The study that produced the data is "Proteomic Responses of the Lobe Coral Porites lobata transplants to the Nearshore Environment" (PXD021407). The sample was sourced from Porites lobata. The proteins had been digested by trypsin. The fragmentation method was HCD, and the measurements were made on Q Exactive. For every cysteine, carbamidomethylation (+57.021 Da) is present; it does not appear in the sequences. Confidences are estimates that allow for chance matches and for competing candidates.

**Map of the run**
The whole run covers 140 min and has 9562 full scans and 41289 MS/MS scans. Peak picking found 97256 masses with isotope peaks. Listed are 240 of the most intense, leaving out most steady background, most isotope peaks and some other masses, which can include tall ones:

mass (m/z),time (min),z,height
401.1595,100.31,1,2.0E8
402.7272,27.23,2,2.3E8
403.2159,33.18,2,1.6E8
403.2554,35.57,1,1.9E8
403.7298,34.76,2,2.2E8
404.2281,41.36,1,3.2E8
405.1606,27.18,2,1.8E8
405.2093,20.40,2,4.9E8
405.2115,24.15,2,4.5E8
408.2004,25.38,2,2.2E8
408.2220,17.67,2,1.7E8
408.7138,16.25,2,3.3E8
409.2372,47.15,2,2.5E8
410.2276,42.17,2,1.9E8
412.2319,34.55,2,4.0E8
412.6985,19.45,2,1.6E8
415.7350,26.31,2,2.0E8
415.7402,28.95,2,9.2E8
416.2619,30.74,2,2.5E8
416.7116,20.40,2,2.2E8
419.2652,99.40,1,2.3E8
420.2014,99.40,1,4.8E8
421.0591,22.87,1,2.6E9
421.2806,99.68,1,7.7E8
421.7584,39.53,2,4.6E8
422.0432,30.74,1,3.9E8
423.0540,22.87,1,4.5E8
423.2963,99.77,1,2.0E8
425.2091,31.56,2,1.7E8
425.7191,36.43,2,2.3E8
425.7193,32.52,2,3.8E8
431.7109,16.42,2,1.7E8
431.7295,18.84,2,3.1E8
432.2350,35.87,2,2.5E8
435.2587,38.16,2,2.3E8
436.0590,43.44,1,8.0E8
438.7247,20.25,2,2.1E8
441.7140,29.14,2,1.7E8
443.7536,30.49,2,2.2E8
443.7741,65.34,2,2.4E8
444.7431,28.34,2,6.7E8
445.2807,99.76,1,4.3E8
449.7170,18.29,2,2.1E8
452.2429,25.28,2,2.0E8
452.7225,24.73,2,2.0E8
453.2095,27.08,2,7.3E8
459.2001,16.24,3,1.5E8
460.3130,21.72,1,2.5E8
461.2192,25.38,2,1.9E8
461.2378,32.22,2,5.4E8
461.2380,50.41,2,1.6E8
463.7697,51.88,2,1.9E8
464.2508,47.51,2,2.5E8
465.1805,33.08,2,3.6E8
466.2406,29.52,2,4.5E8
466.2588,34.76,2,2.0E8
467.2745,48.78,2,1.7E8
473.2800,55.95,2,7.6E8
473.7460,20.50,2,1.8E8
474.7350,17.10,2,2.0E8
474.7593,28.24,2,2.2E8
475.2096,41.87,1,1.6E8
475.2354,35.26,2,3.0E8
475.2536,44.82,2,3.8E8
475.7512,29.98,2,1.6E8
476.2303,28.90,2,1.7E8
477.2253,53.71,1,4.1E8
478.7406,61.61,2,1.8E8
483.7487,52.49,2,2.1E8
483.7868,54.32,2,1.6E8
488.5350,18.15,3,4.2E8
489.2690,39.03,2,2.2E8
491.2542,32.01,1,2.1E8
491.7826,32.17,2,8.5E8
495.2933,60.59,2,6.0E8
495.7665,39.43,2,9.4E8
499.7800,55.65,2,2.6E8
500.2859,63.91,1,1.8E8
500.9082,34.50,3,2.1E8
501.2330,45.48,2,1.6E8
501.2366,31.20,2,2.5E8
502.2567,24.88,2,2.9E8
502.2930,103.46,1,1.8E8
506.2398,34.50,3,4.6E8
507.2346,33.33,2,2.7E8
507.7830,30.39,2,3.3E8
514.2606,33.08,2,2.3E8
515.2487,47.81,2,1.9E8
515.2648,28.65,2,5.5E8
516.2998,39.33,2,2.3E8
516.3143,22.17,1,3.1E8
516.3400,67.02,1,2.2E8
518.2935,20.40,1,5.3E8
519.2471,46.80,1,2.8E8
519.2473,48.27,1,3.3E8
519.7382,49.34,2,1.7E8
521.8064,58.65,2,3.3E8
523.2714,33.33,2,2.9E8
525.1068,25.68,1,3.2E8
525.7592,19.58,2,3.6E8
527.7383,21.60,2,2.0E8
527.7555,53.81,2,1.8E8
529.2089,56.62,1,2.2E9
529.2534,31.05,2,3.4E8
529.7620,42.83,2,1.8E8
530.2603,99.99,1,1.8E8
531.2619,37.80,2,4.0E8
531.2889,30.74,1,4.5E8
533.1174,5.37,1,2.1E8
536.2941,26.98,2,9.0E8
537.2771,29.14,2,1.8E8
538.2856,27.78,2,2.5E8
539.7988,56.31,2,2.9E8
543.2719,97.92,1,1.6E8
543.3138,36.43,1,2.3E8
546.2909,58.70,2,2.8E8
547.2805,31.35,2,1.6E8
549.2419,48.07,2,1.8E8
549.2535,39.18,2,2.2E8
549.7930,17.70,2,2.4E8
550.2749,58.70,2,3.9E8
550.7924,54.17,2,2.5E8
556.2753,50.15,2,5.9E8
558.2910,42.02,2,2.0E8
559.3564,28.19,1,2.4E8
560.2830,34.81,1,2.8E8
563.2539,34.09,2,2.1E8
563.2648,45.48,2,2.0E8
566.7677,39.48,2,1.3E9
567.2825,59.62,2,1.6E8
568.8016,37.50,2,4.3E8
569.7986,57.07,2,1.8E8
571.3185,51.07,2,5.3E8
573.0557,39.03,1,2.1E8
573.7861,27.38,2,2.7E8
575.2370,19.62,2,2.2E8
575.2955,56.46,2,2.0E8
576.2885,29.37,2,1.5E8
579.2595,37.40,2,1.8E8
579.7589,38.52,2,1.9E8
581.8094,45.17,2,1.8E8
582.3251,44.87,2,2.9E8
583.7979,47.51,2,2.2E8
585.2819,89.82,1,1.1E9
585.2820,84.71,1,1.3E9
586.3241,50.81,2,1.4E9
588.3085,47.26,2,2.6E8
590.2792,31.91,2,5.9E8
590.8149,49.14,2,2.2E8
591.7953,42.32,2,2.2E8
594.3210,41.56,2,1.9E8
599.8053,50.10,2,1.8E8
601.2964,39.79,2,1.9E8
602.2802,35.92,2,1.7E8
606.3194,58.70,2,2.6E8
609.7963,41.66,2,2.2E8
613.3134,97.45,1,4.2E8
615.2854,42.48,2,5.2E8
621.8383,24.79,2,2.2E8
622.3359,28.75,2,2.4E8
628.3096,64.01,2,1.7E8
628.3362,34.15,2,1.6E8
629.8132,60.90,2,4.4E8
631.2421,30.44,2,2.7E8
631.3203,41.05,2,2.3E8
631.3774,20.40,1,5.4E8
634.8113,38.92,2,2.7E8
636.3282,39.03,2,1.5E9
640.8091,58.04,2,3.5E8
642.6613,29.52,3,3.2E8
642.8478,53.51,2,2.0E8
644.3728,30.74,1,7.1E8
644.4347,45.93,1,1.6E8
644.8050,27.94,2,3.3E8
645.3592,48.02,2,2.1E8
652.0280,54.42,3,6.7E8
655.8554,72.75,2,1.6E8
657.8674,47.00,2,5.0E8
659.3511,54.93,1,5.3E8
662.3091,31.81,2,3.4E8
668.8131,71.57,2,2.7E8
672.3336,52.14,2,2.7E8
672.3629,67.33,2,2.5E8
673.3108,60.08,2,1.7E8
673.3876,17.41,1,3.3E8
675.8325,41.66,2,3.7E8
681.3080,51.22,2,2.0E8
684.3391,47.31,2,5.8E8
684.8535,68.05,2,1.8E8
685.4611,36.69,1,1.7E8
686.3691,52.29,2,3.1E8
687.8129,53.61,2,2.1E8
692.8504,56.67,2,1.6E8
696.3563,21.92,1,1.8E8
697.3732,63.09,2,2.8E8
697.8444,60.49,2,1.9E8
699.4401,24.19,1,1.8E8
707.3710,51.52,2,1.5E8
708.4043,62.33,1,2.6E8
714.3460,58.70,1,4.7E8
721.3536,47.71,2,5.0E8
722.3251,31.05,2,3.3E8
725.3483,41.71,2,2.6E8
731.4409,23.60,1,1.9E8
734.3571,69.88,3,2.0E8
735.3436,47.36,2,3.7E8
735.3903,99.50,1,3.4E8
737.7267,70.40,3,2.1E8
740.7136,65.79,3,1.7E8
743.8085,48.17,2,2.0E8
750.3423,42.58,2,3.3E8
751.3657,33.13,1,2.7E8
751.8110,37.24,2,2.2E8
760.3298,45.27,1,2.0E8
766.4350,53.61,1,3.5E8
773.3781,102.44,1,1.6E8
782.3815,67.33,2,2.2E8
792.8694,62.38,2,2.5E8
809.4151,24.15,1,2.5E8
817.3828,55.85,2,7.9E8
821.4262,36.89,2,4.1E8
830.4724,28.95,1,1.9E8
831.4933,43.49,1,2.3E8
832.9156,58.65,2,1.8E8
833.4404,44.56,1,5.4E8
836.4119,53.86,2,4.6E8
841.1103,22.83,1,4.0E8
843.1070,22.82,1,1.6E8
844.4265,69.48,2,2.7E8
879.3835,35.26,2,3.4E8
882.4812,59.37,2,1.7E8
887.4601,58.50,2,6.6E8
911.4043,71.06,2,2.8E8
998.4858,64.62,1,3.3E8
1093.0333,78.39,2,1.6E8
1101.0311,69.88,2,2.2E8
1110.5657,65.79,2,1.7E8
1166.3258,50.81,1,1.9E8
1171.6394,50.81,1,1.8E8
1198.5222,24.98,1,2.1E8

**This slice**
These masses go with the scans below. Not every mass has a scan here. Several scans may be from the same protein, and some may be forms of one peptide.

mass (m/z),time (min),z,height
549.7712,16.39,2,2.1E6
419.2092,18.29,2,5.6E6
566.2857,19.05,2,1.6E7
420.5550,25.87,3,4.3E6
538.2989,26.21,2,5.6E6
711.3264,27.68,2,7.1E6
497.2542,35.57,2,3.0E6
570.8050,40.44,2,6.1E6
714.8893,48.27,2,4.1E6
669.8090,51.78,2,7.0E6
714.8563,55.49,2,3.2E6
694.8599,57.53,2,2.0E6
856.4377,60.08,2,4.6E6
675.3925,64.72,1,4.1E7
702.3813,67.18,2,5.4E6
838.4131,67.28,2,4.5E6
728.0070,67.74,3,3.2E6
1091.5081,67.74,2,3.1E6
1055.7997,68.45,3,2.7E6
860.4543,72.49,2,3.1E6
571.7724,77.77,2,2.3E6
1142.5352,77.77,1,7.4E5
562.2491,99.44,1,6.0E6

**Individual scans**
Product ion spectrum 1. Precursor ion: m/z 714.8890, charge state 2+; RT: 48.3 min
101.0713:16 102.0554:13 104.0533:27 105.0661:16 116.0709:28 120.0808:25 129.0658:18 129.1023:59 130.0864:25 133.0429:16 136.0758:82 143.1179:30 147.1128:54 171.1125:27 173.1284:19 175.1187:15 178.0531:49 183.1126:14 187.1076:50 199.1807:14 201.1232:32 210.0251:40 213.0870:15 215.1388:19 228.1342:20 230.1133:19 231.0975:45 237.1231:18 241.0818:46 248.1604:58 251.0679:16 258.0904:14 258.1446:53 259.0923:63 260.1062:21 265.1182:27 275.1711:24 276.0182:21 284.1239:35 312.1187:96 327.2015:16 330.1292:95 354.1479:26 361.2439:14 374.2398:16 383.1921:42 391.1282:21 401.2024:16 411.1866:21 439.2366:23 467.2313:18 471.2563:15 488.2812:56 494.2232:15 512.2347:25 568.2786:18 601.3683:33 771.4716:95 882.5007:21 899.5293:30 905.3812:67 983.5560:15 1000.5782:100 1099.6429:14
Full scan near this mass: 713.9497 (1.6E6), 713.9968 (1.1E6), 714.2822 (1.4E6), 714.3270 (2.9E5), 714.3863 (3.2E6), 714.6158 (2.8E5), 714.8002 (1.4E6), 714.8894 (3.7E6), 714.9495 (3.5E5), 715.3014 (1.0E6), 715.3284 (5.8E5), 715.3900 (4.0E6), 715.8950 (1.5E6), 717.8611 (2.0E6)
Proposed peptides:
  EEAVTQGLINVQK (prob. 0.99)
Fragment matches: 1000.58: y9; 312.12: b3-H2O; 330.13: b3; 771.47: y7; 259.09: b2; 129.10: y1-H2O; 488.28: y4; 147.11: y1; 258.14: y2-NH3; 241.08: b2-H2O; 231.10: a2; 601.37: y5; 201.12: VT internal; 143.12: AV-CO internal; 899.53: y8; 171.11: AV internal; 130.09: y1-NH3; 512.23: b5-H2O; 275.17: y2; 882.50: y8-NH3; 411.19: b4-H2O; 228.13: IN internal; 173.13: VT-CO internal; 230.11: TQ internal; 374.24: y3; 401.20: EAVT internal; 327.20: INV internal; 101.07: immonium Q; 471.26: y4-NH3; 983.56: y9-NH3; 1099.64: y10; 183.11: VT-H2O internal; 102.06: a1

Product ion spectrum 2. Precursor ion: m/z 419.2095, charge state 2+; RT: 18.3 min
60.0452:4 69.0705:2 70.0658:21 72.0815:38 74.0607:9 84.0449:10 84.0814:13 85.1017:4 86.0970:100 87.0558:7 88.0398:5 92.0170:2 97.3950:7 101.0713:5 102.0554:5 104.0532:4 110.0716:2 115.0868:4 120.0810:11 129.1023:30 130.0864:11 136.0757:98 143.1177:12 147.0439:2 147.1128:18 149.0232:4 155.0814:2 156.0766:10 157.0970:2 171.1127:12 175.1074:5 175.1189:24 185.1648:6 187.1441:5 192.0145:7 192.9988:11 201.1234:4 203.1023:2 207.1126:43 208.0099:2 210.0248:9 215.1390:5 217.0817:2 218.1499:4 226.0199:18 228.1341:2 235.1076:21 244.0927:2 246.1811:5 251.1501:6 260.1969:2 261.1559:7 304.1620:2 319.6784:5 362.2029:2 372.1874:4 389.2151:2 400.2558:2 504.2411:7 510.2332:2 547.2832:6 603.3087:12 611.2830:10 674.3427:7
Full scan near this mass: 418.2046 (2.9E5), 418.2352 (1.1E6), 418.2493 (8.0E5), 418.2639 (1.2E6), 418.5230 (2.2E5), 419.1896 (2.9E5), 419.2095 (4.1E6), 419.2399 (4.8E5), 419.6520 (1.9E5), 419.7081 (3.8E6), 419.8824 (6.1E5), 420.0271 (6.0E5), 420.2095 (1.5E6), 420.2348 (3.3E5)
Proposed peptides:
  YAVDQNK (prob. 0.95)
Fragment matches: 136.08: immonium Y; 207.11: a2; 72.08: immonium V; 129.10: y1-H2O; 235.11: b2; 147.11: y1; 84.08: immonium K-NH3; 603.31: y5; 130.09: y1-NH3; 84.04: immonium Q-NH3; 504.24: y4; 261.16: y2; 674.34: y6; 87.06: immonium N; 101.07: immonium Q; 88.04: immonium D; 372.19: y3-NH3; 389.22: y3

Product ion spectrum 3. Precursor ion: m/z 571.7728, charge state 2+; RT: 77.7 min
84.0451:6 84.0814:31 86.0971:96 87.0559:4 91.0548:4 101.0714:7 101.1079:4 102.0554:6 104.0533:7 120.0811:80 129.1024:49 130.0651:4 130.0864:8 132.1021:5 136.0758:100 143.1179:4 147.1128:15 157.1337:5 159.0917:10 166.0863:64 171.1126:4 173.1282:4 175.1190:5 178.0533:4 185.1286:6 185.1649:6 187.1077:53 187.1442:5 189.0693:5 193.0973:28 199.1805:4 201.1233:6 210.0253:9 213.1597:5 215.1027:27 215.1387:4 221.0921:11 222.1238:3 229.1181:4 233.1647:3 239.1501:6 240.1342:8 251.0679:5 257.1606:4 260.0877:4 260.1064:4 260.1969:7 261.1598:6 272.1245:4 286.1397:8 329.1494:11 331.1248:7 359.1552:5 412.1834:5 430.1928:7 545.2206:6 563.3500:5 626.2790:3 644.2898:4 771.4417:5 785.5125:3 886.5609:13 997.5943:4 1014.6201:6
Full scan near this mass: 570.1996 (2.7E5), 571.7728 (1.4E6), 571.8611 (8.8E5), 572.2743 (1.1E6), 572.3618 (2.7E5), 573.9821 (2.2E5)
Proposed peptides:
  DVASGDVIGYF (prob. 0.99)
Fragment matches: 136.08: immonium Y; 86.10: immonium L/I; 120.08: immonium F; 166.09: y1; 187.11: a2; 193.10: GY-CO internal; 215.10: b2; 329.15: y2; 221.09: GY internal; 286.14: b3; 430.19: b5; 331.12: ASGD internal; 545.22: b6; 185.16: VI-CO internal; 412.18: b5-H2O; 213.16: VI internal; 359.16: SGDV internal; 644.29: b7; 260.09: SGD internal; 171.11: VA internal; 272.12: GDV internal; 143.12: VA-CO internal; 626.28: b7-H2O

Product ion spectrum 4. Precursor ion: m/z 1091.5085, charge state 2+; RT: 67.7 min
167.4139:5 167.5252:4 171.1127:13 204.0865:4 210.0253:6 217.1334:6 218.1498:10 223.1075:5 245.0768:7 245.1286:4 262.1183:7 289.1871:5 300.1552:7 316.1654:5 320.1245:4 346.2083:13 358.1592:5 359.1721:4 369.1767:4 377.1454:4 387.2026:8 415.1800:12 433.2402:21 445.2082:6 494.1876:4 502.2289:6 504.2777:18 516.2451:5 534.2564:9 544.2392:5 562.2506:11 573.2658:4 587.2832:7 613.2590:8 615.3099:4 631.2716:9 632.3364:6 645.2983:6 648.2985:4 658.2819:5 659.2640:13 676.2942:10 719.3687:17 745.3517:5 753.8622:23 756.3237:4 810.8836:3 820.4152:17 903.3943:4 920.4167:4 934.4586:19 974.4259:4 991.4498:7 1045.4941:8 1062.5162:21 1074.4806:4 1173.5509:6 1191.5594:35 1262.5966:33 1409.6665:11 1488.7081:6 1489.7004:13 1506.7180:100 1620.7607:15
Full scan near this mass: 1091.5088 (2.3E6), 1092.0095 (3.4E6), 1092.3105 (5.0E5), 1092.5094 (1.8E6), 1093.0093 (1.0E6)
Proposed peptides:
  GLEDFNPFAEQNTSQASGAAK (prob. 0.99)
Fragment matches: 1506.72: y15; 1191.56: y12; 1262.60: y13; 753.86: y15 2+; 1062.52: y11; 433.24: y5; 934.46: y10; 504.28: y6; 719.37: y8; 820.42: y9; 1620.76: y16; 171.11: b2; 346.21: y4; 1489.70: y15-NH3; 659.26: b6-NH3; 415.18: b4; 562.25: b5; 1409.67: y14; 218.15: y2; 676.29: b6; 534.26: a5; 1045.49: y11-NH3; 262.12: FN internal; 587.28: y12-H2O 2+; 245.08: ED internal; 300.16: b3; 991.45: b9; 1488.71: y15-H2O; 217.13: PF-CO internal; 632.34: y7; 445.21: PFAE internal; 1173.55: y12-H2O; 544.24: b5-H2O; 658.28: b6-H2O; 316.17: PFA internal; 358.16: LED internal; 289.19: y3; 745.35: y15-NH3 2+; 573.27: PFAEQ internal; 648.30: a6; 377.15: DFN internal; 615.31: y7-NH3; 903.39: b8-NH3; 359.17: FNP internal; 920.42: b8; 245.13: PF internal; 756.32: b7-NH3; 974.43: b9-NH3; 810.88: y16 2+

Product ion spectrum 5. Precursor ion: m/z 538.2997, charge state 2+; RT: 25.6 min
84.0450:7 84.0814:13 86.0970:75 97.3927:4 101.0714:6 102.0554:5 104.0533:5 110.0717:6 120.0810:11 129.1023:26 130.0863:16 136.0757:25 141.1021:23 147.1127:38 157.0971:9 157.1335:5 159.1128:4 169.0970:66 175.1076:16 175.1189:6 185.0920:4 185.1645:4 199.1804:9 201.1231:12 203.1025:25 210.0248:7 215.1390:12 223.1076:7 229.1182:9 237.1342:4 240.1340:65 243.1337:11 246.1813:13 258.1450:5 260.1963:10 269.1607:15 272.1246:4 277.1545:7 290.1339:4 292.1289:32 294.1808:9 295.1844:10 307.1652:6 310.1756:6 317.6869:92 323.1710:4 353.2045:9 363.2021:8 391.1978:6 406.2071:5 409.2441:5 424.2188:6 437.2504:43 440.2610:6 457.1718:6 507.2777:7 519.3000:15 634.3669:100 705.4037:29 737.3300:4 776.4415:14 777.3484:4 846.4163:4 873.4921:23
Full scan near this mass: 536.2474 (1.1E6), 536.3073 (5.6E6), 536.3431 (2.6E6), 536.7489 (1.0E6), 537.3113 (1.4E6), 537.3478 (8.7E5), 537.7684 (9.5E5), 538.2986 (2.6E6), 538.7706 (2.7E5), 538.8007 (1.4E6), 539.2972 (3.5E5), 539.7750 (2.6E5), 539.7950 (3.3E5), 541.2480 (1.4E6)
Proposed peptides:
  TTPAAPPPAPR (prob. 0.98)
Fragment matches: 634.37: y6; 317.69: y6 2+; 240.13: PAA internal; 437.25: y9 2+; 705.40: y7; 203.10: b2; 873.49: y9; 175.11: a2; 269.16: y5 2+; 776.44: y8; 353.20: y7 2+; 363.20: APPP internal; 424.22: b5-H2O; 175.12: y1; 440.26: y4; 185.09: b2-H2O

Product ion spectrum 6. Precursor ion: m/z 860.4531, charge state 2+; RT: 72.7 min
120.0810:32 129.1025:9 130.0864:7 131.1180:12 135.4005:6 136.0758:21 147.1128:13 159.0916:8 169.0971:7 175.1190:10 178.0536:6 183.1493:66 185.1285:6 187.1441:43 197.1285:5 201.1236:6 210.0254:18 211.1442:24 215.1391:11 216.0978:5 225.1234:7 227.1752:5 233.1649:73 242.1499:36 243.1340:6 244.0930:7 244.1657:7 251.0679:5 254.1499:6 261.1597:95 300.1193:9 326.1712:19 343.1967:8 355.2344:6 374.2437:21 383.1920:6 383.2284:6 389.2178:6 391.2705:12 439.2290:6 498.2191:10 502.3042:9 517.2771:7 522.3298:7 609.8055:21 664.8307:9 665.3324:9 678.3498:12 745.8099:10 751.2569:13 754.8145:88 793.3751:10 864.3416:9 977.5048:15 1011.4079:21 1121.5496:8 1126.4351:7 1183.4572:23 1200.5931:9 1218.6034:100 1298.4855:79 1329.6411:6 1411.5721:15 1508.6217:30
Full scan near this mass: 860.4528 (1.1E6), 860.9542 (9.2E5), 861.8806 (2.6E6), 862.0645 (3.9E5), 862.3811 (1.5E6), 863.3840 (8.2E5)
Proposed peptides:
  FILQPGGTLDASEMLK (prob. 0.90)
Fragment matches: 1218.60: y12; 261.16: b2; 233.16: a2; 120.08: immonium F; 609.81: y12 2+; 374.24: b3; 147.11: y1; 678.35: y6; 793.38: y7; 129.10: y1-H2O; 665.33: y13-H2O 2+ 13C; 1200.59: y12-H2O; 502.30: b4; 664.83: y13-H2O 2+; 1121.55: y11; 130.09: y1-NH3; 355.23: ILQ internal; 1329.64: y13-NH3; 216.10: GGT internal

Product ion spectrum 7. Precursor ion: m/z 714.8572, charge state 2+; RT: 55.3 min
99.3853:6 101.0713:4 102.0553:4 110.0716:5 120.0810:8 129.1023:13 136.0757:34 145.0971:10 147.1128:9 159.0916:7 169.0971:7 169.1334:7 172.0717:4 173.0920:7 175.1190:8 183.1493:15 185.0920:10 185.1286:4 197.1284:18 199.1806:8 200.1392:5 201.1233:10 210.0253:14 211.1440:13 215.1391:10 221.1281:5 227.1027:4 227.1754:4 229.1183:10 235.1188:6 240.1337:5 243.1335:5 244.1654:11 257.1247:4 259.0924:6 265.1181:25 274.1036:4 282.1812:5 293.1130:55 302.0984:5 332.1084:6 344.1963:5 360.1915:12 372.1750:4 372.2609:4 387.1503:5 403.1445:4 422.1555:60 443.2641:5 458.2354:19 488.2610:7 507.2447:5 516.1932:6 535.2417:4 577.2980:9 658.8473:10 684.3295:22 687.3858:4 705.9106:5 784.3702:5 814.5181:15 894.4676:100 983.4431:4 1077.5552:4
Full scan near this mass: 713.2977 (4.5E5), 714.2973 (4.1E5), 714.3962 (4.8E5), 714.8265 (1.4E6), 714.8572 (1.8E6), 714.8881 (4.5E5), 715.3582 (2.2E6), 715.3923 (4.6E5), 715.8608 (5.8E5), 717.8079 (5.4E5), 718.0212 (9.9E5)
Proposed peptides:
  YEEIPIPEPGER (prob. 0.98)
Fragment matches: 894.47: y8; 422.16: b3; 293.11: b2; 136.08: immonium Y; 265.12: a2; 684.33: y6; 458.24: y4; 183.15: IP-CO internal; 211.14: IP internal; 215.14: EI-CO internal; 175.12: y1; 259.09: EE internal; 507.24: a4; 243.13: EI internal; 102.06: immonium E; 535.24: b4; 227.10: PE internal; 372.18: EEI internal

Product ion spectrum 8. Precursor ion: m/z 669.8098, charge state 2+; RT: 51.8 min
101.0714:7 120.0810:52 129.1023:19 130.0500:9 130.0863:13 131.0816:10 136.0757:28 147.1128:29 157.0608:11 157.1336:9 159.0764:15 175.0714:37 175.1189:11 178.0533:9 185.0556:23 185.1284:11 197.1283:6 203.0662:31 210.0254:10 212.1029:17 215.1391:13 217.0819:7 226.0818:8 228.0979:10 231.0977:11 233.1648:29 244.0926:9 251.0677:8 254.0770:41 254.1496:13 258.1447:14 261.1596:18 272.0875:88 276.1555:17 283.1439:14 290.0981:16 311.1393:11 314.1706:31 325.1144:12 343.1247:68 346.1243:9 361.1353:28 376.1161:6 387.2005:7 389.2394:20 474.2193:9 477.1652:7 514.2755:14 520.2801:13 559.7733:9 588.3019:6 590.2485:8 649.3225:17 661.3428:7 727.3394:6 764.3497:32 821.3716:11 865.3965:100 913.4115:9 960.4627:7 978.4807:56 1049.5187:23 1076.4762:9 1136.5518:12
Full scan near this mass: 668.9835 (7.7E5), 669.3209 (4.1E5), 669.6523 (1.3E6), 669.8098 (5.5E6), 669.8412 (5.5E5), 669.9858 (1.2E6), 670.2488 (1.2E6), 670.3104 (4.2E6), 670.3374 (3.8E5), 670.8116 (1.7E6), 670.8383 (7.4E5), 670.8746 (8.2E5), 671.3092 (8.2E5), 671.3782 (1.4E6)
Proposed peptides:
  DSSALTDEMLEK (prob. 0.99)
Fragment matches: 865.40: y7; 272.09: b3-H2O; 343.12: b4-H2O; 978.48: y8; 175.07: a2; 764.35: y6; 203.07: b2; 147.11: y1; 361.14: b4; 1049.52: y9; 185.06: b2-H2O; 389.24: y3; 129.10: y1-H2O; 649.32: y5; 276.16: y2; 290.10: b3; 159.08: SA internal; 258.14: y2-H2O; 520.28: y4; 215.14: LT internal; 130.09: y1-NH3; 1136.55: y10; 185.13: AL internal; 131.08: SA-CO internal; 474.22: b5; 157.13: AL-CO internal; 346.12: TDE internal; 559.77: y10-H2O 2+; 217.08: TD internal; 960.46: y8-H2O; 477.17: TDEM internal; 197.13: LT-H2O internal; 376.12: DEM internal

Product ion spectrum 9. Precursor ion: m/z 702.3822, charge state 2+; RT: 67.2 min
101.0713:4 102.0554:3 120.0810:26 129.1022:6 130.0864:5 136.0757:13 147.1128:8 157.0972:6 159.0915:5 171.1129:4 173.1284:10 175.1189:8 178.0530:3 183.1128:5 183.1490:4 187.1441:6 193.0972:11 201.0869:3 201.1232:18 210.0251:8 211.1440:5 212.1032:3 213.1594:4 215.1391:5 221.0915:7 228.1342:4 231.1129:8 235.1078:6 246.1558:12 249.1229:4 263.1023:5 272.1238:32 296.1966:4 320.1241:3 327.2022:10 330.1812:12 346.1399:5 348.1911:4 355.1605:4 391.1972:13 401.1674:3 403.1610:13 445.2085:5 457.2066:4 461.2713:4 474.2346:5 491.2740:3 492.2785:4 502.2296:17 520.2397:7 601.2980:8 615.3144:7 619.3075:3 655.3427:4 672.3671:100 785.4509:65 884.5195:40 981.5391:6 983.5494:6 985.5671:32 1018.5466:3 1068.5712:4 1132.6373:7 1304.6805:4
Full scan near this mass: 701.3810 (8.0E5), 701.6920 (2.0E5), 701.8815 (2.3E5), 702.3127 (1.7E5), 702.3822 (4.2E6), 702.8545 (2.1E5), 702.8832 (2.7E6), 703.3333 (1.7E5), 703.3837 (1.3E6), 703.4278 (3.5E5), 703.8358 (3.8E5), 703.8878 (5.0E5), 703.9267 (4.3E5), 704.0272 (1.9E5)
Proposed peptides:
  VGDFTVLPLSEAR (prob. 0.99)
Fragment matches: 672.37: y6; 785.45: y7; 884.52: y8; 272.12: b3; 985.57: y9; 120.08: immonium F; 201.12: TV internal; 502.23: b5-H2O; 330.18: FTV-H2O internal; 246.16: y2; 173.13: TV-CO internal; 601.30: b6-H2O; 231.11: FT-H2O internal; 175.12: y1; 520.24: b5; 1132.64: y10; 157.10: b2; 129.10: a2; 235.11: DF-CO internal; 445.21: y4-NH3; 183.11: TV-H2O internal; 211.14: LP internal; 263.10: DF internal; 655.34: y6-NH3; 249.12: FT internal; 348.19: FTV internal; 183.15: LP-CO internal; 213.16: VL internal; 1304.68: y12; 320.12: GDF internal; 102.06: immonium E; 619.31: b6; 201.09: EA internal

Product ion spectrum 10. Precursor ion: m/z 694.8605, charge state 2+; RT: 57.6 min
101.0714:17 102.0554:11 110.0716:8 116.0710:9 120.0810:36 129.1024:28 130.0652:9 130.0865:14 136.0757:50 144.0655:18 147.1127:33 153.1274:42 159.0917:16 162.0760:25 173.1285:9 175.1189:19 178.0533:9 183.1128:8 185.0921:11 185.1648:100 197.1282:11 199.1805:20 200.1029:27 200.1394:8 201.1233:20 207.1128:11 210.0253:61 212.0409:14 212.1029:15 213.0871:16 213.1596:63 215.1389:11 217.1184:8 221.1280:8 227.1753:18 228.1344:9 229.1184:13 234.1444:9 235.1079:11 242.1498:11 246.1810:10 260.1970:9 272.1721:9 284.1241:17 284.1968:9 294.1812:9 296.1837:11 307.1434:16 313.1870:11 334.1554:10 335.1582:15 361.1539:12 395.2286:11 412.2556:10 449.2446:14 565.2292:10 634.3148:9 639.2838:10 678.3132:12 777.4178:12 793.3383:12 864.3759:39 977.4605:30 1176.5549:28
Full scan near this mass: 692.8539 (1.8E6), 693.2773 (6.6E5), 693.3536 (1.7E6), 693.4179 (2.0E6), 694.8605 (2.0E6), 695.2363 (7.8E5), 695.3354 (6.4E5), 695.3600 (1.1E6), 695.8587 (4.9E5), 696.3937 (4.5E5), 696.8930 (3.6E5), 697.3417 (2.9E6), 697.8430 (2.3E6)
Proposed peptides:
  LVAQLADLEECK (prob. 0.99)
Fragment matches: 185.16: a2; 213.16: b2; 864.38: y7; 147.11: y1; 977.46: y8; 129.10: y1-H2O; 1176.55: y10; 101.07: immonium Q; 307.14: y2; 130.09: y1-NH3; 793.34: y6; 678.31: y5; 102.06: immonium E; 395.23: b4-NH3; 313.19: AQL internal; 565.23: y4; 412.26: b4; 284.20: b3

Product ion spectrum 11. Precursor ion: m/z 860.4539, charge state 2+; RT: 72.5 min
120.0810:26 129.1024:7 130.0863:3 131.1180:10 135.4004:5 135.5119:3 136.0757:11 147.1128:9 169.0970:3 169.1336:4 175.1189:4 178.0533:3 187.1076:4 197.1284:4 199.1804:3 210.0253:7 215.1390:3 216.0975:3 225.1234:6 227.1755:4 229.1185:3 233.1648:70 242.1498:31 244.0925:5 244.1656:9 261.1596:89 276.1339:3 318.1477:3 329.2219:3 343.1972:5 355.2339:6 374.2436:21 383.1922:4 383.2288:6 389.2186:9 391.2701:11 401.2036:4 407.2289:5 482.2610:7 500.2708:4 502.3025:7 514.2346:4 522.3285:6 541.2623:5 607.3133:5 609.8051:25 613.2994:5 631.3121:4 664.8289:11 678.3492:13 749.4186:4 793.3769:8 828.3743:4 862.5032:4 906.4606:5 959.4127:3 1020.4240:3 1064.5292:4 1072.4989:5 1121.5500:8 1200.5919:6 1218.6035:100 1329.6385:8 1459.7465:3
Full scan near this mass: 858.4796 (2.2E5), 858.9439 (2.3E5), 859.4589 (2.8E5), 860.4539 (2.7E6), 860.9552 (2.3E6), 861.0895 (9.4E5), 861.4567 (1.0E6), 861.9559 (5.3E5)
The same precursor as scan 6 and at about the same time. The peaks in common include that scan's b3, b4, y1, y6, y7, y11, y12 and y12 2+.
Proposed peptides:
  FILQPGGTLDASEMLK (prob. 0.99)
Fragment matches: 1218.60: y12; 261.16: b2; 233.16: a2; 242.15: LQ internal; 120.08: immonium F; 609.81: y12 2+; 374.24: b3; 678.35: y6; 664.83: y13-H2O 2+; 147.11: y1; 1329.64: y13-NH3; 793.38: y7; 1121.55: y11; 502.30: b4; 129.10: y1-H2O; 1200.59: y12-H2O; 355.23: ILQ internal; 607.31: y5; 906.46: y8; 541.26: PGGTLD internal; 401.20: TLDA internal; 197.13: TL-H2O internal; 1064.53: y10; 227.18: IL internal; 215.14: TL internal; 130.09: y1-NH3; 1459.75: y14; 199.18: IL-CO internal; 216.10: GGT internal; 229.12: LD internal

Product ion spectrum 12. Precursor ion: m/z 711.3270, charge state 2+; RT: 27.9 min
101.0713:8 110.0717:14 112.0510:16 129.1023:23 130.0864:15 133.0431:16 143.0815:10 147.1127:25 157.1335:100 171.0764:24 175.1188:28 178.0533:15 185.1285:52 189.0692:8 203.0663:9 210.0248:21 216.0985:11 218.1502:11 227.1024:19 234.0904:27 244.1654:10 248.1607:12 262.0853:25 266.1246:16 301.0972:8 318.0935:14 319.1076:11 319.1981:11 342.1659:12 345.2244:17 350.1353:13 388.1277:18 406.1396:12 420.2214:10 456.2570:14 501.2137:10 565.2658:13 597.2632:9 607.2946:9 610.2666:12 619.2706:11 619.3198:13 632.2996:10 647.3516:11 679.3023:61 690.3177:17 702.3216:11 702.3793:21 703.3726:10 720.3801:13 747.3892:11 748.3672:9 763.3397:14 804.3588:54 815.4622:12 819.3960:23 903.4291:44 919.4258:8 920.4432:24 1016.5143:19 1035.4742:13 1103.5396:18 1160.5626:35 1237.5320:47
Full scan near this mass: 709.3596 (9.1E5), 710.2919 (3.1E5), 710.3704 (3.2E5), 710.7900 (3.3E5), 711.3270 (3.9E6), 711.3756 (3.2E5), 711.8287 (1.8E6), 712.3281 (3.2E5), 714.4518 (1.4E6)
Proposed peptides:
  ALSDDTAEYHTAK (prob. 0.90)
Fragment matches: 157.13: a2; 185.13: b2; 1237.53: y11; 903.43: y8-NH3; 147.11: y1; 920.44: y8; 819.40: y7; 129.10: y1-H2O; 130.09: y1-NH3; 318.09: SDD internal; 110.07: immonium H; 456.26: y4; 619.32: y5; 1035.47: y9; 610.27: y11-H2O 2+; 319.20: y3; 218.15: y2; 702.32: precursor-H2O 2+; 619.27: y11 2+; 244.17: a3; 748.37: y6
Apparently also in the isolation window: STQGQGVMPDGTSR, charge 2, m/z 710.83; its peaks: 175.12: y1; 420.22: y4; 632.30: y6; 763.34: y7; 919.43: y9

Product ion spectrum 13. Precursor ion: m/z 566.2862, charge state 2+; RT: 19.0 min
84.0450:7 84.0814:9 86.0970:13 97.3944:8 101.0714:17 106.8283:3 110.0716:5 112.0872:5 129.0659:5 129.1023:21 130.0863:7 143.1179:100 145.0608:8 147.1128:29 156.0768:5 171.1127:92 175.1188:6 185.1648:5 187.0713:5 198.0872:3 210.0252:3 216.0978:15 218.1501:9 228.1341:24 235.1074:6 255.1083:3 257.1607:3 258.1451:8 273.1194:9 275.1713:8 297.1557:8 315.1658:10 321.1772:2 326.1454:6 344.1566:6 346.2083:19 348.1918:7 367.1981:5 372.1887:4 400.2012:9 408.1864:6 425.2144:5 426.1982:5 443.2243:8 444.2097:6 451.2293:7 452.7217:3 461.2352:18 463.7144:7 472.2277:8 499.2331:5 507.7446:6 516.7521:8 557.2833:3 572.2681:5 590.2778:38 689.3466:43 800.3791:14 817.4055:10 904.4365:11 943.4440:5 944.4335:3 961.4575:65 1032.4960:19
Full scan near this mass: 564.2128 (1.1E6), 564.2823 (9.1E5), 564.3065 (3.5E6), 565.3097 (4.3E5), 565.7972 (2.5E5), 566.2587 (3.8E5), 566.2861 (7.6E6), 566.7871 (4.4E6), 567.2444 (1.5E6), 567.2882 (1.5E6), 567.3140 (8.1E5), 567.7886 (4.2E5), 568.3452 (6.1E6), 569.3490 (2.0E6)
Proposed peptides:
  VAGSQVEDAQK (prob. 0.99)
Fragment matches: 143.12: a2; 171.11: b2; 961.46: y9; 689.35: y6; 590.28: y5; 147.11: y1; 228.13: b3; 129.10: y1-H2O; 346.21: y3; 1032.50: y10; 461.24: y4; 101.07: immonium Q; 216.10: SQ internal; 800.38: y7-NH3; 904.44: y8; 315.17: b4; 817.41: y7; 273.12: GSQ internal; 400.20: y7-H2O 2+; 84.08: immonium K-NH3; 516.75: y10 2+; 297.16: b4-H2O; 258.15: y2-NH3; 275.17: y2; 443.22: b5; 472.23: y9-H2O 2+; 145.06: GS internal; 84.05: immonium E-H2O; 130.09: y1-NH3; 444.21: y4-NH3; 344.16: AGSQ internal; 507.74: y10-H2O 2+; 129.07: AG internal; 425.21: b5-H2O; 943.44: y9-H2O; 426.20: b5-NH3; 572.27: y5-H2O; 187.07: DA internal; 372.19: GSQV internal; 255.11: GSQ-H2O internal; 198.09: SQ-H2O internal; 452.72: y8 2+; 944.43: y9-NH3; 257.16: y2-H2O; 557.28: precursor-H2O 2+

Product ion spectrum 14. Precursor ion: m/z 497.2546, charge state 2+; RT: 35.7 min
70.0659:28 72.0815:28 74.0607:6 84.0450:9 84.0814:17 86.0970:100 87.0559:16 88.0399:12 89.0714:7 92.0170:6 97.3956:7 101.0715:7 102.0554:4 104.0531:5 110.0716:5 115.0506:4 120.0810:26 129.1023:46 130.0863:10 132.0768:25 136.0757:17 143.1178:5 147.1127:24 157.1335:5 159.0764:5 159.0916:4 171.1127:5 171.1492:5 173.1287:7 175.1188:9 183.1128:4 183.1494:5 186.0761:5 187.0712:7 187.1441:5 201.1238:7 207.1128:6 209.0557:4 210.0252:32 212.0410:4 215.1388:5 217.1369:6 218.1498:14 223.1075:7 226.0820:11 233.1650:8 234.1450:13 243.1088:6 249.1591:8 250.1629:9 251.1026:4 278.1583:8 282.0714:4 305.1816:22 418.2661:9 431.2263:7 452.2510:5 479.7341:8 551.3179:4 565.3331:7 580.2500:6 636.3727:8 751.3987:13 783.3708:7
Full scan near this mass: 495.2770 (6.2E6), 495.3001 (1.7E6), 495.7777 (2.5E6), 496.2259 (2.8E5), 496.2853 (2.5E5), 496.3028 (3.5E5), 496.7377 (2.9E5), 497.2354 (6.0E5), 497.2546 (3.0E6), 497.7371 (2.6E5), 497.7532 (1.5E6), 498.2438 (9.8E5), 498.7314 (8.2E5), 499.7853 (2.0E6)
Proposed peptides:
  NQDAFLASK (prob. 0.99)
Fragment matches: 86.10: immonium L/I; 129.10: y1-H2O; 120.08: immonium F; 147.11: y1; 305.18: y3; 84.08: immonium K-NH3; 87.06: a1; 234.15: y2; 751.40: y7; 88.04: immonium D; 226.08: b2-NH3; 130.09: y1-NH3; 84.05: immonium Q-NH3; 418.27: y4; 636.37: y6; 201.12: y4-NH3 2+; 101.07: immonium Q; 565.33: y5; 431.23: y8-H2O 2+; 243.11: b2

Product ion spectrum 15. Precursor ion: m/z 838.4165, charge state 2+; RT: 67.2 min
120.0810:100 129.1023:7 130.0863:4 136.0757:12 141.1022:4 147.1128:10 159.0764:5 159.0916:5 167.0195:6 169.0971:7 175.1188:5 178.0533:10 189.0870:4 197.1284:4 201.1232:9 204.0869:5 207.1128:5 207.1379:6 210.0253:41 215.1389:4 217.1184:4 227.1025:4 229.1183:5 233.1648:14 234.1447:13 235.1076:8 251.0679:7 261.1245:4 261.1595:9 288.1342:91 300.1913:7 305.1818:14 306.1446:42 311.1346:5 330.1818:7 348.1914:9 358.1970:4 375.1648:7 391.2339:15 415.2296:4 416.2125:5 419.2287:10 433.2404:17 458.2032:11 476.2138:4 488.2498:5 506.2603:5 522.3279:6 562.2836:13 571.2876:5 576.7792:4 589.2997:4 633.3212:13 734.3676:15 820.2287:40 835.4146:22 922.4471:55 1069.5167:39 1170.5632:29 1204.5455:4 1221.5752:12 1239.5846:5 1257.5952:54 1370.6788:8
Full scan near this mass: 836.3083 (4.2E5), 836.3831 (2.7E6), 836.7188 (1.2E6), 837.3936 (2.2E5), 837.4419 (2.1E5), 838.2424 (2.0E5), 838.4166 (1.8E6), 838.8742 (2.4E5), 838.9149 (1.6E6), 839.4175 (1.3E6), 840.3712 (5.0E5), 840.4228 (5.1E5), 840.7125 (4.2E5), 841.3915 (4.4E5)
Proposed peptides:
  ASFLSTFSTTAEQASK (prob. 0.99)
Fragment matches: 120.08: immonium F; 288.13: b3-H2O; 922.45: y9; 1257.60: y12; 306.14: b3; 1069.52: y10; 1170.56: y11; 835.41: y8; 433.24: y4; 734.37: y7; 391.23: a4; 233.16: FL-CO internal; 305.18: y3; 562.28: y5; 234.14: y2; 633.32: y6; 419.23: b4; 147.11: y1; 201.12: LS internal; 348.19: SFL internal; 261.16: FL internal; 235.11: SF internal; 1370.68: y13; 129.10: y1-H2O; 330.18: SFL-H2O internal; 416.21: y4-NH3; 1239.58: y12-H2O; 159.08: b2; 207.11: SF-CO internal; 488.25: b5-H2O; 506.26: b5; 189.09: ST internal; 130.09: y1-NH3; 217.12: y2-NH3; 576.78: y11-H2O 2+; 415.23: y4-H2O; 589.30: b6-H2O

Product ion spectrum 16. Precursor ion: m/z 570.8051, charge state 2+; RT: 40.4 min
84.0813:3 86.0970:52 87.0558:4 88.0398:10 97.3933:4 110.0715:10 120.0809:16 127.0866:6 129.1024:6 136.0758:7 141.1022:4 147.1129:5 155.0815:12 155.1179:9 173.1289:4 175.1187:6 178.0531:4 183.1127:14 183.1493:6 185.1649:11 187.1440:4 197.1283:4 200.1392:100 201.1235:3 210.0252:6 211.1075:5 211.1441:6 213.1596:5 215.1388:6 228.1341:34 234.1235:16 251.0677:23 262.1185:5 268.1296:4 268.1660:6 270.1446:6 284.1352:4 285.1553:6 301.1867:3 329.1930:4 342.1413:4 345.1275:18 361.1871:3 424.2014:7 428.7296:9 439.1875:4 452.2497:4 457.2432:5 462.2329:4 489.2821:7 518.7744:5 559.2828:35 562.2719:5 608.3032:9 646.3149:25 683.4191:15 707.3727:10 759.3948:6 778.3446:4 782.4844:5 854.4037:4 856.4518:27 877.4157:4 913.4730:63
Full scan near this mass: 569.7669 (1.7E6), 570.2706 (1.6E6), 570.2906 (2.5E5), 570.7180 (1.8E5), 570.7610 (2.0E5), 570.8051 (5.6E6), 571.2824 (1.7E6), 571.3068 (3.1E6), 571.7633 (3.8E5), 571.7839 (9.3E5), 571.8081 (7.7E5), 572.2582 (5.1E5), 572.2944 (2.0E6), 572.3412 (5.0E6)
Proposed peptides:
  NIGPLSPEASR (prob. 0.99)
Fragment matches: 200.14: a2; 913.47: y9; 86.10: immonium L/I; 559.28: y5; 228.13: b2; 856.45: y8; 646.31: y6; 183.11: LS-H2O internal; 155.08: GP internal; 428.73: y8 2+; 175.12: y1; 268.17: IGP internal; 183.15: PL-CO internal; 285.16: b3; 127.09: GP-CO internal; 759.39: y7; 211.14: PL internal; 211.11: b2-NH3; 457.24: y9 2+; 87.06: a1; 173.13: LS-CO internal; 268.13: b3-NH3; 462.23: y4; 201.12: LS internal
Apparently also in the isolation window: SSLM[Oxidation]VGSYGPK, charge 2, m/z 571.28; its peaks: 147.11: y1; 301.19: y3; 608.30: y6; 707.37: y7; 854.40: y8

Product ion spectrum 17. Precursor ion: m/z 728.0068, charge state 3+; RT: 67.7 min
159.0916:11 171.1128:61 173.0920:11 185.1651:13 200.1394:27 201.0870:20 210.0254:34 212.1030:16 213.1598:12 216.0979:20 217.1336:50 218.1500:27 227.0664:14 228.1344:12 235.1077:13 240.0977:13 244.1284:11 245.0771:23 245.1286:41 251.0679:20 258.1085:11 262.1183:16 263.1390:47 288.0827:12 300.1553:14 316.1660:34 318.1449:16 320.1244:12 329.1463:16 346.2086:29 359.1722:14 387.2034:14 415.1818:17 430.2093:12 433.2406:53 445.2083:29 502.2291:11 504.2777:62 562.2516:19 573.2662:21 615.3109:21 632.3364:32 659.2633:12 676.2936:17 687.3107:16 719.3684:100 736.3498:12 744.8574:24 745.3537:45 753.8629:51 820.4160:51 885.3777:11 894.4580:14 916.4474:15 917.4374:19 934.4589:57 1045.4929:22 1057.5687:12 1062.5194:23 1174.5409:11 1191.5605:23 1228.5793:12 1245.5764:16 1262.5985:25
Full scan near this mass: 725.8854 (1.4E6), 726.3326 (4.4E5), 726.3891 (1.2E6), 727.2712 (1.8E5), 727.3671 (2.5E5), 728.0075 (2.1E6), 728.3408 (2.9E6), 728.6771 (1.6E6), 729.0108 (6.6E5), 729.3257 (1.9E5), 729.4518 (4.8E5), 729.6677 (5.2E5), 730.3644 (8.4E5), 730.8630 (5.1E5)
Same neutral mass as scan 4, at another charge and at about the same time. Shared peaks include scan 4's y7, y8, y9, y10, y11, y12, y13 and y15 2+.
Proposed peptides:
  GLEDFNPFAEQNTSQASGAAK (prob. 0.99)
Fragment matches: 719.37: y8; 504.28: y6; 171.11: b2; 934.46: y10; 433.24: y5; 820.42: y9; 753.86: y15 2+; 217.13: PF-CO internal; 745.35: y15-NH3 2+; 245.13: PF internal; 316.17: PFA internal; 632.34: y7; 346.21: y4; 445.21: PFAE internal; 218.15: y2; 200.14: y2-H2O; 1262.60: y13; 744.86: y15-H2O 2+; 1191.56: y12; 245.08: ED internal; 1062.52: y11; 1045.49: y11-NH3; 615.31: y7-NH3; 573.27: PFAEQ internal; 201.09: AE internal; 216.10: NT internal; 562.25: b5; 917.44: y10-NH3; 676.29: b6; 415.18: b4; 687.31: PFAEQN internal; 262.12: FN internal; 1245.58: y13-NH3; 329.15: AEQ internal; 212.10: NP internal; 916.45: y10-H2O; 227.07: ED-H2O internal; 300.16: b3; 359.17: FNP internal; 240.10: EQ-H2O internal; 659.26: b6-NH3; 430.21: NPFA internal; 1174.54: y12-NH3; 173.09: AE-CO internal; 244.13: y6-NH3 2+; 258.11: EQ internal

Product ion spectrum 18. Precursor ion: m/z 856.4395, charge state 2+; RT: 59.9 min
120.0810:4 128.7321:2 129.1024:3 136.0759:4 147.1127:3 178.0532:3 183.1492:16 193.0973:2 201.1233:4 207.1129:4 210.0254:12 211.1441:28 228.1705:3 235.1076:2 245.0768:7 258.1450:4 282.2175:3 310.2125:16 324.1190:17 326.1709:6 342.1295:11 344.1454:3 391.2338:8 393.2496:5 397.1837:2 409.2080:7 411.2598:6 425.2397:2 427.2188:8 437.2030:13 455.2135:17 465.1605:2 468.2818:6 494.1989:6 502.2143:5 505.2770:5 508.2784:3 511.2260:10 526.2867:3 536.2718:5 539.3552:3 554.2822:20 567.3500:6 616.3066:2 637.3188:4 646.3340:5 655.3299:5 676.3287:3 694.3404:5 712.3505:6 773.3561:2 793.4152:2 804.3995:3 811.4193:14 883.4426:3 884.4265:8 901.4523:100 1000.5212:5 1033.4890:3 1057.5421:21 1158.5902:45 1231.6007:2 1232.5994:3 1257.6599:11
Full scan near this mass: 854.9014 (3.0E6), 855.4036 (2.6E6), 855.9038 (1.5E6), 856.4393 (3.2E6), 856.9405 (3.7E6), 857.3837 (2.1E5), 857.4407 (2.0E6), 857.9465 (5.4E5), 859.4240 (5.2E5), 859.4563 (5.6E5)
Proposed peptides:
  EDPLVTGVPGNQNPFK (prob. 0.99)
Fragment matches: 901.45: y8; 1158.59: y11; 211.14: PL internal; 1057.54: y10; 554.28: b5; 455.21: b4; 324.12: b3-H2O; 183.15: PL-CO internal; 310.21: PLV internal; 811.42: b8; 437.20: b4-H2O; 342.13: b3; 1257.66: y12; 511.23: PGNQN internal; 427.22: a4; 884.43: y8-NH3; 391.23: y3; 245.08: b2; 326.17: DPL internal; 411.26: PLVT internal; 712.35: b7; 567.35: PLVTGV internal; 468.28: PLVTG internal; 1000.52: y9; 505.28: y4; 655.33: b6; 536.27: b5-H2O; 694.34: b7-H2O; 201.12: VT internal; 258.15: VTG internal; 120.08: immonium F; 637.32: b6-H2O; 526.29: a5; 147.11: y1; 804.40: y7; 129.10: y1-H2O; 425.24: DPLV internal; 397.18: PGNQ internal; 616.31: y5-NH3; 793.42: b8-H2O

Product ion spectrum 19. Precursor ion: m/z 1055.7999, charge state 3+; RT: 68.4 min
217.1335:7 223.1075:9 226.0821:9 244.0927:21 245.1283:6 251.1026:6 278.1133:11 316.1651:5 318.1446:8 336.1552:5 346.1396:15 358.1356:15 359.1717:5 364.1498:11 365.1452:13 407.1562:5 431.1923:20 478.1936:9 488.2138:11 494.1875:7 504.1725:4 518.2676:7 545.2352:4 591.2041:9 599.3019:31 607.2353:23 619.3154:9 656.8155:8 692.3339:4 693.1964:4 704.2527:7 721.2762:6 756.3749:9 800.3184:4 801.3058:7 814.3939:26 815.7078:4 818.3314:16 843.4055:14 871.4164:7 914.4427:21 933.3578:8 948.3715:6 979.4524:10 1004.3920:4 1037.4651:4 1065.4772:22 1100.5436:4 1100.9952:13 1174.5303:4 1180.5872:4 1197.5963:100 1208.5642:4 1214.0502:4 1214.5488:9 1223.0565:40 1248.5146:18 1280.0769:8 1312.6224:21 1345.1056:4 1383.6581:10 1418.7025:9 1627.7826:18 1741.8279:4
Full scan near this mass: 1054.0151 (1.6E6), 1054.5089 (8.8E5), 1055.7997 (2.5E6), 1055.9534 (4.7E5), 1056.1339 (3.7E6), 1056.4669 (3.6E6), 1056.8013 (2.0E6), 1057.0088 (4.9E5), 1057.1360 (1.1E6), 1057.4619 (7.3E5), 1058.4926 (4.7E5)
Proposed peptides:
  [Acetyl]-ASYNENPFAGDSENPFADPSVASHTSNAAR (prob. 0.99)
Fragment matches: 1197.60: y12; 1223.06: y24 2+; 599.30: y12 2+; 814.39: y16 2+; 607.24: b5; 1065.48: y21 2+; 244.09: NE internal; 914.44: y9; 1312.62: y13; 431.19: PFAD internal; 1627.78: y16; 818.33: b7; 358.14: NEN internal; 346.14: b3-H2O; 843.41: y8; 1101.00: y22 2+; 365.15: SYN internal; 364.15: b3; 278.11: YN internal; 488.21: ENPF internal; 1383.66: y14; 979.45: y19 2+; 223.11: SY-CO internal; 756.37: y7; 226.08: NE-H2O internal; 1214.55: y24-NH3 2+; 619.32: y6; 478.19: b4; 1280.08: y25 2+; 656.82: y13 2+; 801.31: b7-NH3; 704.25: b6-NH3; 871.42: y17 2+; 494.19: SYNE internal; 518.27: y5; 217.13: PF-CO internal; 721.28: b6; 948.37: b8-NH3; 251.10: SY internal; 245.13: PF internal; 407.16: YNE internal; 359.17: NPF internal; 336.16: a3; 316.17: PFA internal; 1174.53: y23 2+; 800.32: b7-H2O; 1214.05: y24-H2O 2+; 1741.83: y17; 1100.54: y11; 692.33: y14 2+

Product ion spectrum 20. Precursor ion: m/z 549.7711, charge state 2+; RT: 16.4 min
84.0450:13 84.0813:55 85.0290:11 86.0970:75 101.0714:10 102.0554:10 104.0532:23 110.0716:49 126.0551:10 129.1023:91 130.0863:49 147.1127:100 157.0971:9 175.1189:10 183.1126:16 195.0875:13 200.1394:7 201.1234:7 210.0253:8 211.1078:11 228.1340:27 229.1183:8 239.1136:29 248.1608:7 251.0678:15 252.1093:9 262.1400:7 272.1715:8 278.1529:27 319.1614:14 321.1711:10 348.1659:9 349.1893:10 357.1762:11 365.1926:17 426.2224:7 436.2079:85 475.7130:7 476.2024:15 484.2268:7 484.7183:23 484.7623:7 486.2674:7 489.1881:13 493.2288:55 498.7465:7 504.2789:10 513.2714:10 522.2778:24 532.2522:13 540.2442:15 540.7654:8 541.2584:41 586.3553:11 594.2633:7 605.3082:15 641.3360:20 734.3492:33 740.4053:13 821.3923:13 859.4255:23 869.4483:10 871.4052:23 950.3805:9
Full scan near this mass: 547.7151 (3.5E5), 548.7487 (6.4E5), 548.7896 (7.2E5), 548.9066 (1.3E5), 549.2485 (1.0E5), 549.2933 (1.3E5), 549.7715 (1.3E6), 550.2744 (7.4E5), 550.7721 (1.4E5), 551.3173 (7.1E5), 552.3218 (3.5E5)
Proposed peptides:
  INHEQQAMK (prob. 0.99)
Fragment matches: 147.11: y1; 129.10: y1-H2O; 436.21: y7 2+; 86.10: immonium L/I; 493.23: y8 2+; 84.08: immonium K-NH3; 130.09: y1-NH3; 110.07: immonium H; 541.26: precursor-NH3 2+; 734.35: y6; 228.13: b2; 278.15: y2; 871.41: y7; 484.72: y8-NH3 2+; 104.05: immonium M; 365.19: b3; 605.31: y5; 821.39: b7; 84.05: immonium E-H2O; 211.11: b2-NH3; 349.19: y3; 101.07: immonium Q; 102.06: immonium E; 348.17: b3-NH3; 252.11: NH internal; 540.77: precursor-H2O 2+; 484.23: y8-H2O 2+; 200.14: a2

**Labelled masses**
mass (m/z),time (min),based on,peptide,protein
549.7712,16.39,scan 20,INHEQQAMK,AAA+ ATPase domain-containing protein (A0ABN8P7A8)
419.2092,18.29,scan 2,YAVDQNK,Peptidase M3A/M3B catalytic domain-containing protein (A0ABN8RDF0)
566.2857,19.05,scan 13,VAGSQVEDAQK,Beta-catenin-interacting ICAT domain-containing protein (A0ABN8MYZ8)
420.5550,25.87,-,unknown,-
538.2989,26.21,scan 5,TTPAAPPPAPR,Secretory carrier-associated membrane protein (A0ABN8NLD0)
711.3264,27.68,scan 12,ALSDDTAEYHTAK,Peptidase M3A/M3B catalytic domain-containing protein (A0ABN8RDF0)
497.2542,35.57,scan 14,NQDAFLASK,Peptidase M3A/M3B catalytic domain-containing protein (A0ABN8RDF0)
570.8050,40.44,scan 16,NIGPLSPEASR,Peptidase M3A/M3B catalytic domain-containing protein (A0ABN8RDF0)
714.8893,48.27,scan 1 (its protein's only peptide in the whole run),EEAVTQGLINVQK,Band 7 domain-containing protein (A0ABN8NKI2) (rests on one peptide)
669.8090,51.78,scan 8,DSSALTDEMLEK,Peptidase M3A/M3B catalytic domain-containing protein (A0ABN8RDF0)
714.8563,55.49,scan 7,YEEIPIPEPGER,Enoyl reductase (ER) domain-containing protein (A0ABN8N4F0)
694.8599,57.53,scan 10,LVAQLADLEECK,Beta-catenin-interacting ICAT domain-containing protein (A0ABN8MYZ8)
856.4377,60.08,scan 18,EDPLVTGVPGNQNPFK,Guanine nucleotide-binding protein subunit gamma (A0ABN8NTX8)
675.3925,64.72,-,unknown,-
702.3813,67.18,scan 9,VGDFTVLPLSEAR,Enoyl reductase (ER) domain-containing protein (A0ABN8N4F0)
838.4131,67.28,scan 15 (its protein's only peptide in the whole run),ASFLSTFSTTAEQASK,Ragulator complex protein LAMTOR3 (A0ABN8RDM7) (rests on one peptide)
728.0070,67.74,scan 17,GLEDFNPFAEQNTSQASGAAK,Secretory carrier-associated membrane protein (A0ABN8NLD0)
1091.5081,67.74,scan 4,GLEDFNPFAEQNTSQASGAAK,Secretory carrier-associated membrane protein (A0ABN8NLD0)
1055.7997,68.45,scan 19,[Acetyl]-ASYNENPFAGDSENPFADPSVASHTSNAAR,Secretory carrier-associated membrane protein (A0ABN8NLD0)
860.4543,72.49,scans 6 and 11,FILQPGGTLDASEMLK,Peptidase M3A/M3B catalytic domain-containing protein (A0ABN8RDF0)
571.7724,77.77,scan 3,DVASGDVIGYF,Peptidase M3A/M3B catalytic domain-containing protein (A0ABN8RDF0)
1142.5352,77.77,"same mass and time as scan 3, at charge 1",DVASGDVIGYF,Peptidase M3A/M3B catalytic domain-containing protein (A0ABN8RDF0)
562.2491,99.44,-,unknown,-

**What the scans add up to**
- Scans 2, 3, 6, 8, 11, 12, 14 and 16: 7 peptides of Peptidase M3A/M3B catalytic domain-containing protein (PLOB_00015850, A0ABN8RDF0). These scans cover residues 53-65, 115-125, 334-340, 386-396, 512-523, 629-644 and 652-660 of its 664 residues.
- Scans 4, 5, 17 and 19: 3 peptides of Secretory carrier-associated membrane protein (PLOB_00018716, A0ABN8NLD0). These scans cover residues 2-52 and 55-65 of its 417 residues.
- Scans 7 and 9: 2 peptides of Enoyl reductase (ER) domain-containing protein (PLOB_00000653, A0ABN8N4F0). These scans cover residues 17-28 and 292-304 of its 323 residues.
- Scans 10 and 13: 2 peptides of Beta-catenin-interacting ICAT domain-containing protein (PLOB_00039430, A0ABN8MYZ8). These scans cover residues 23-34 and 180-190 of its 190 residues.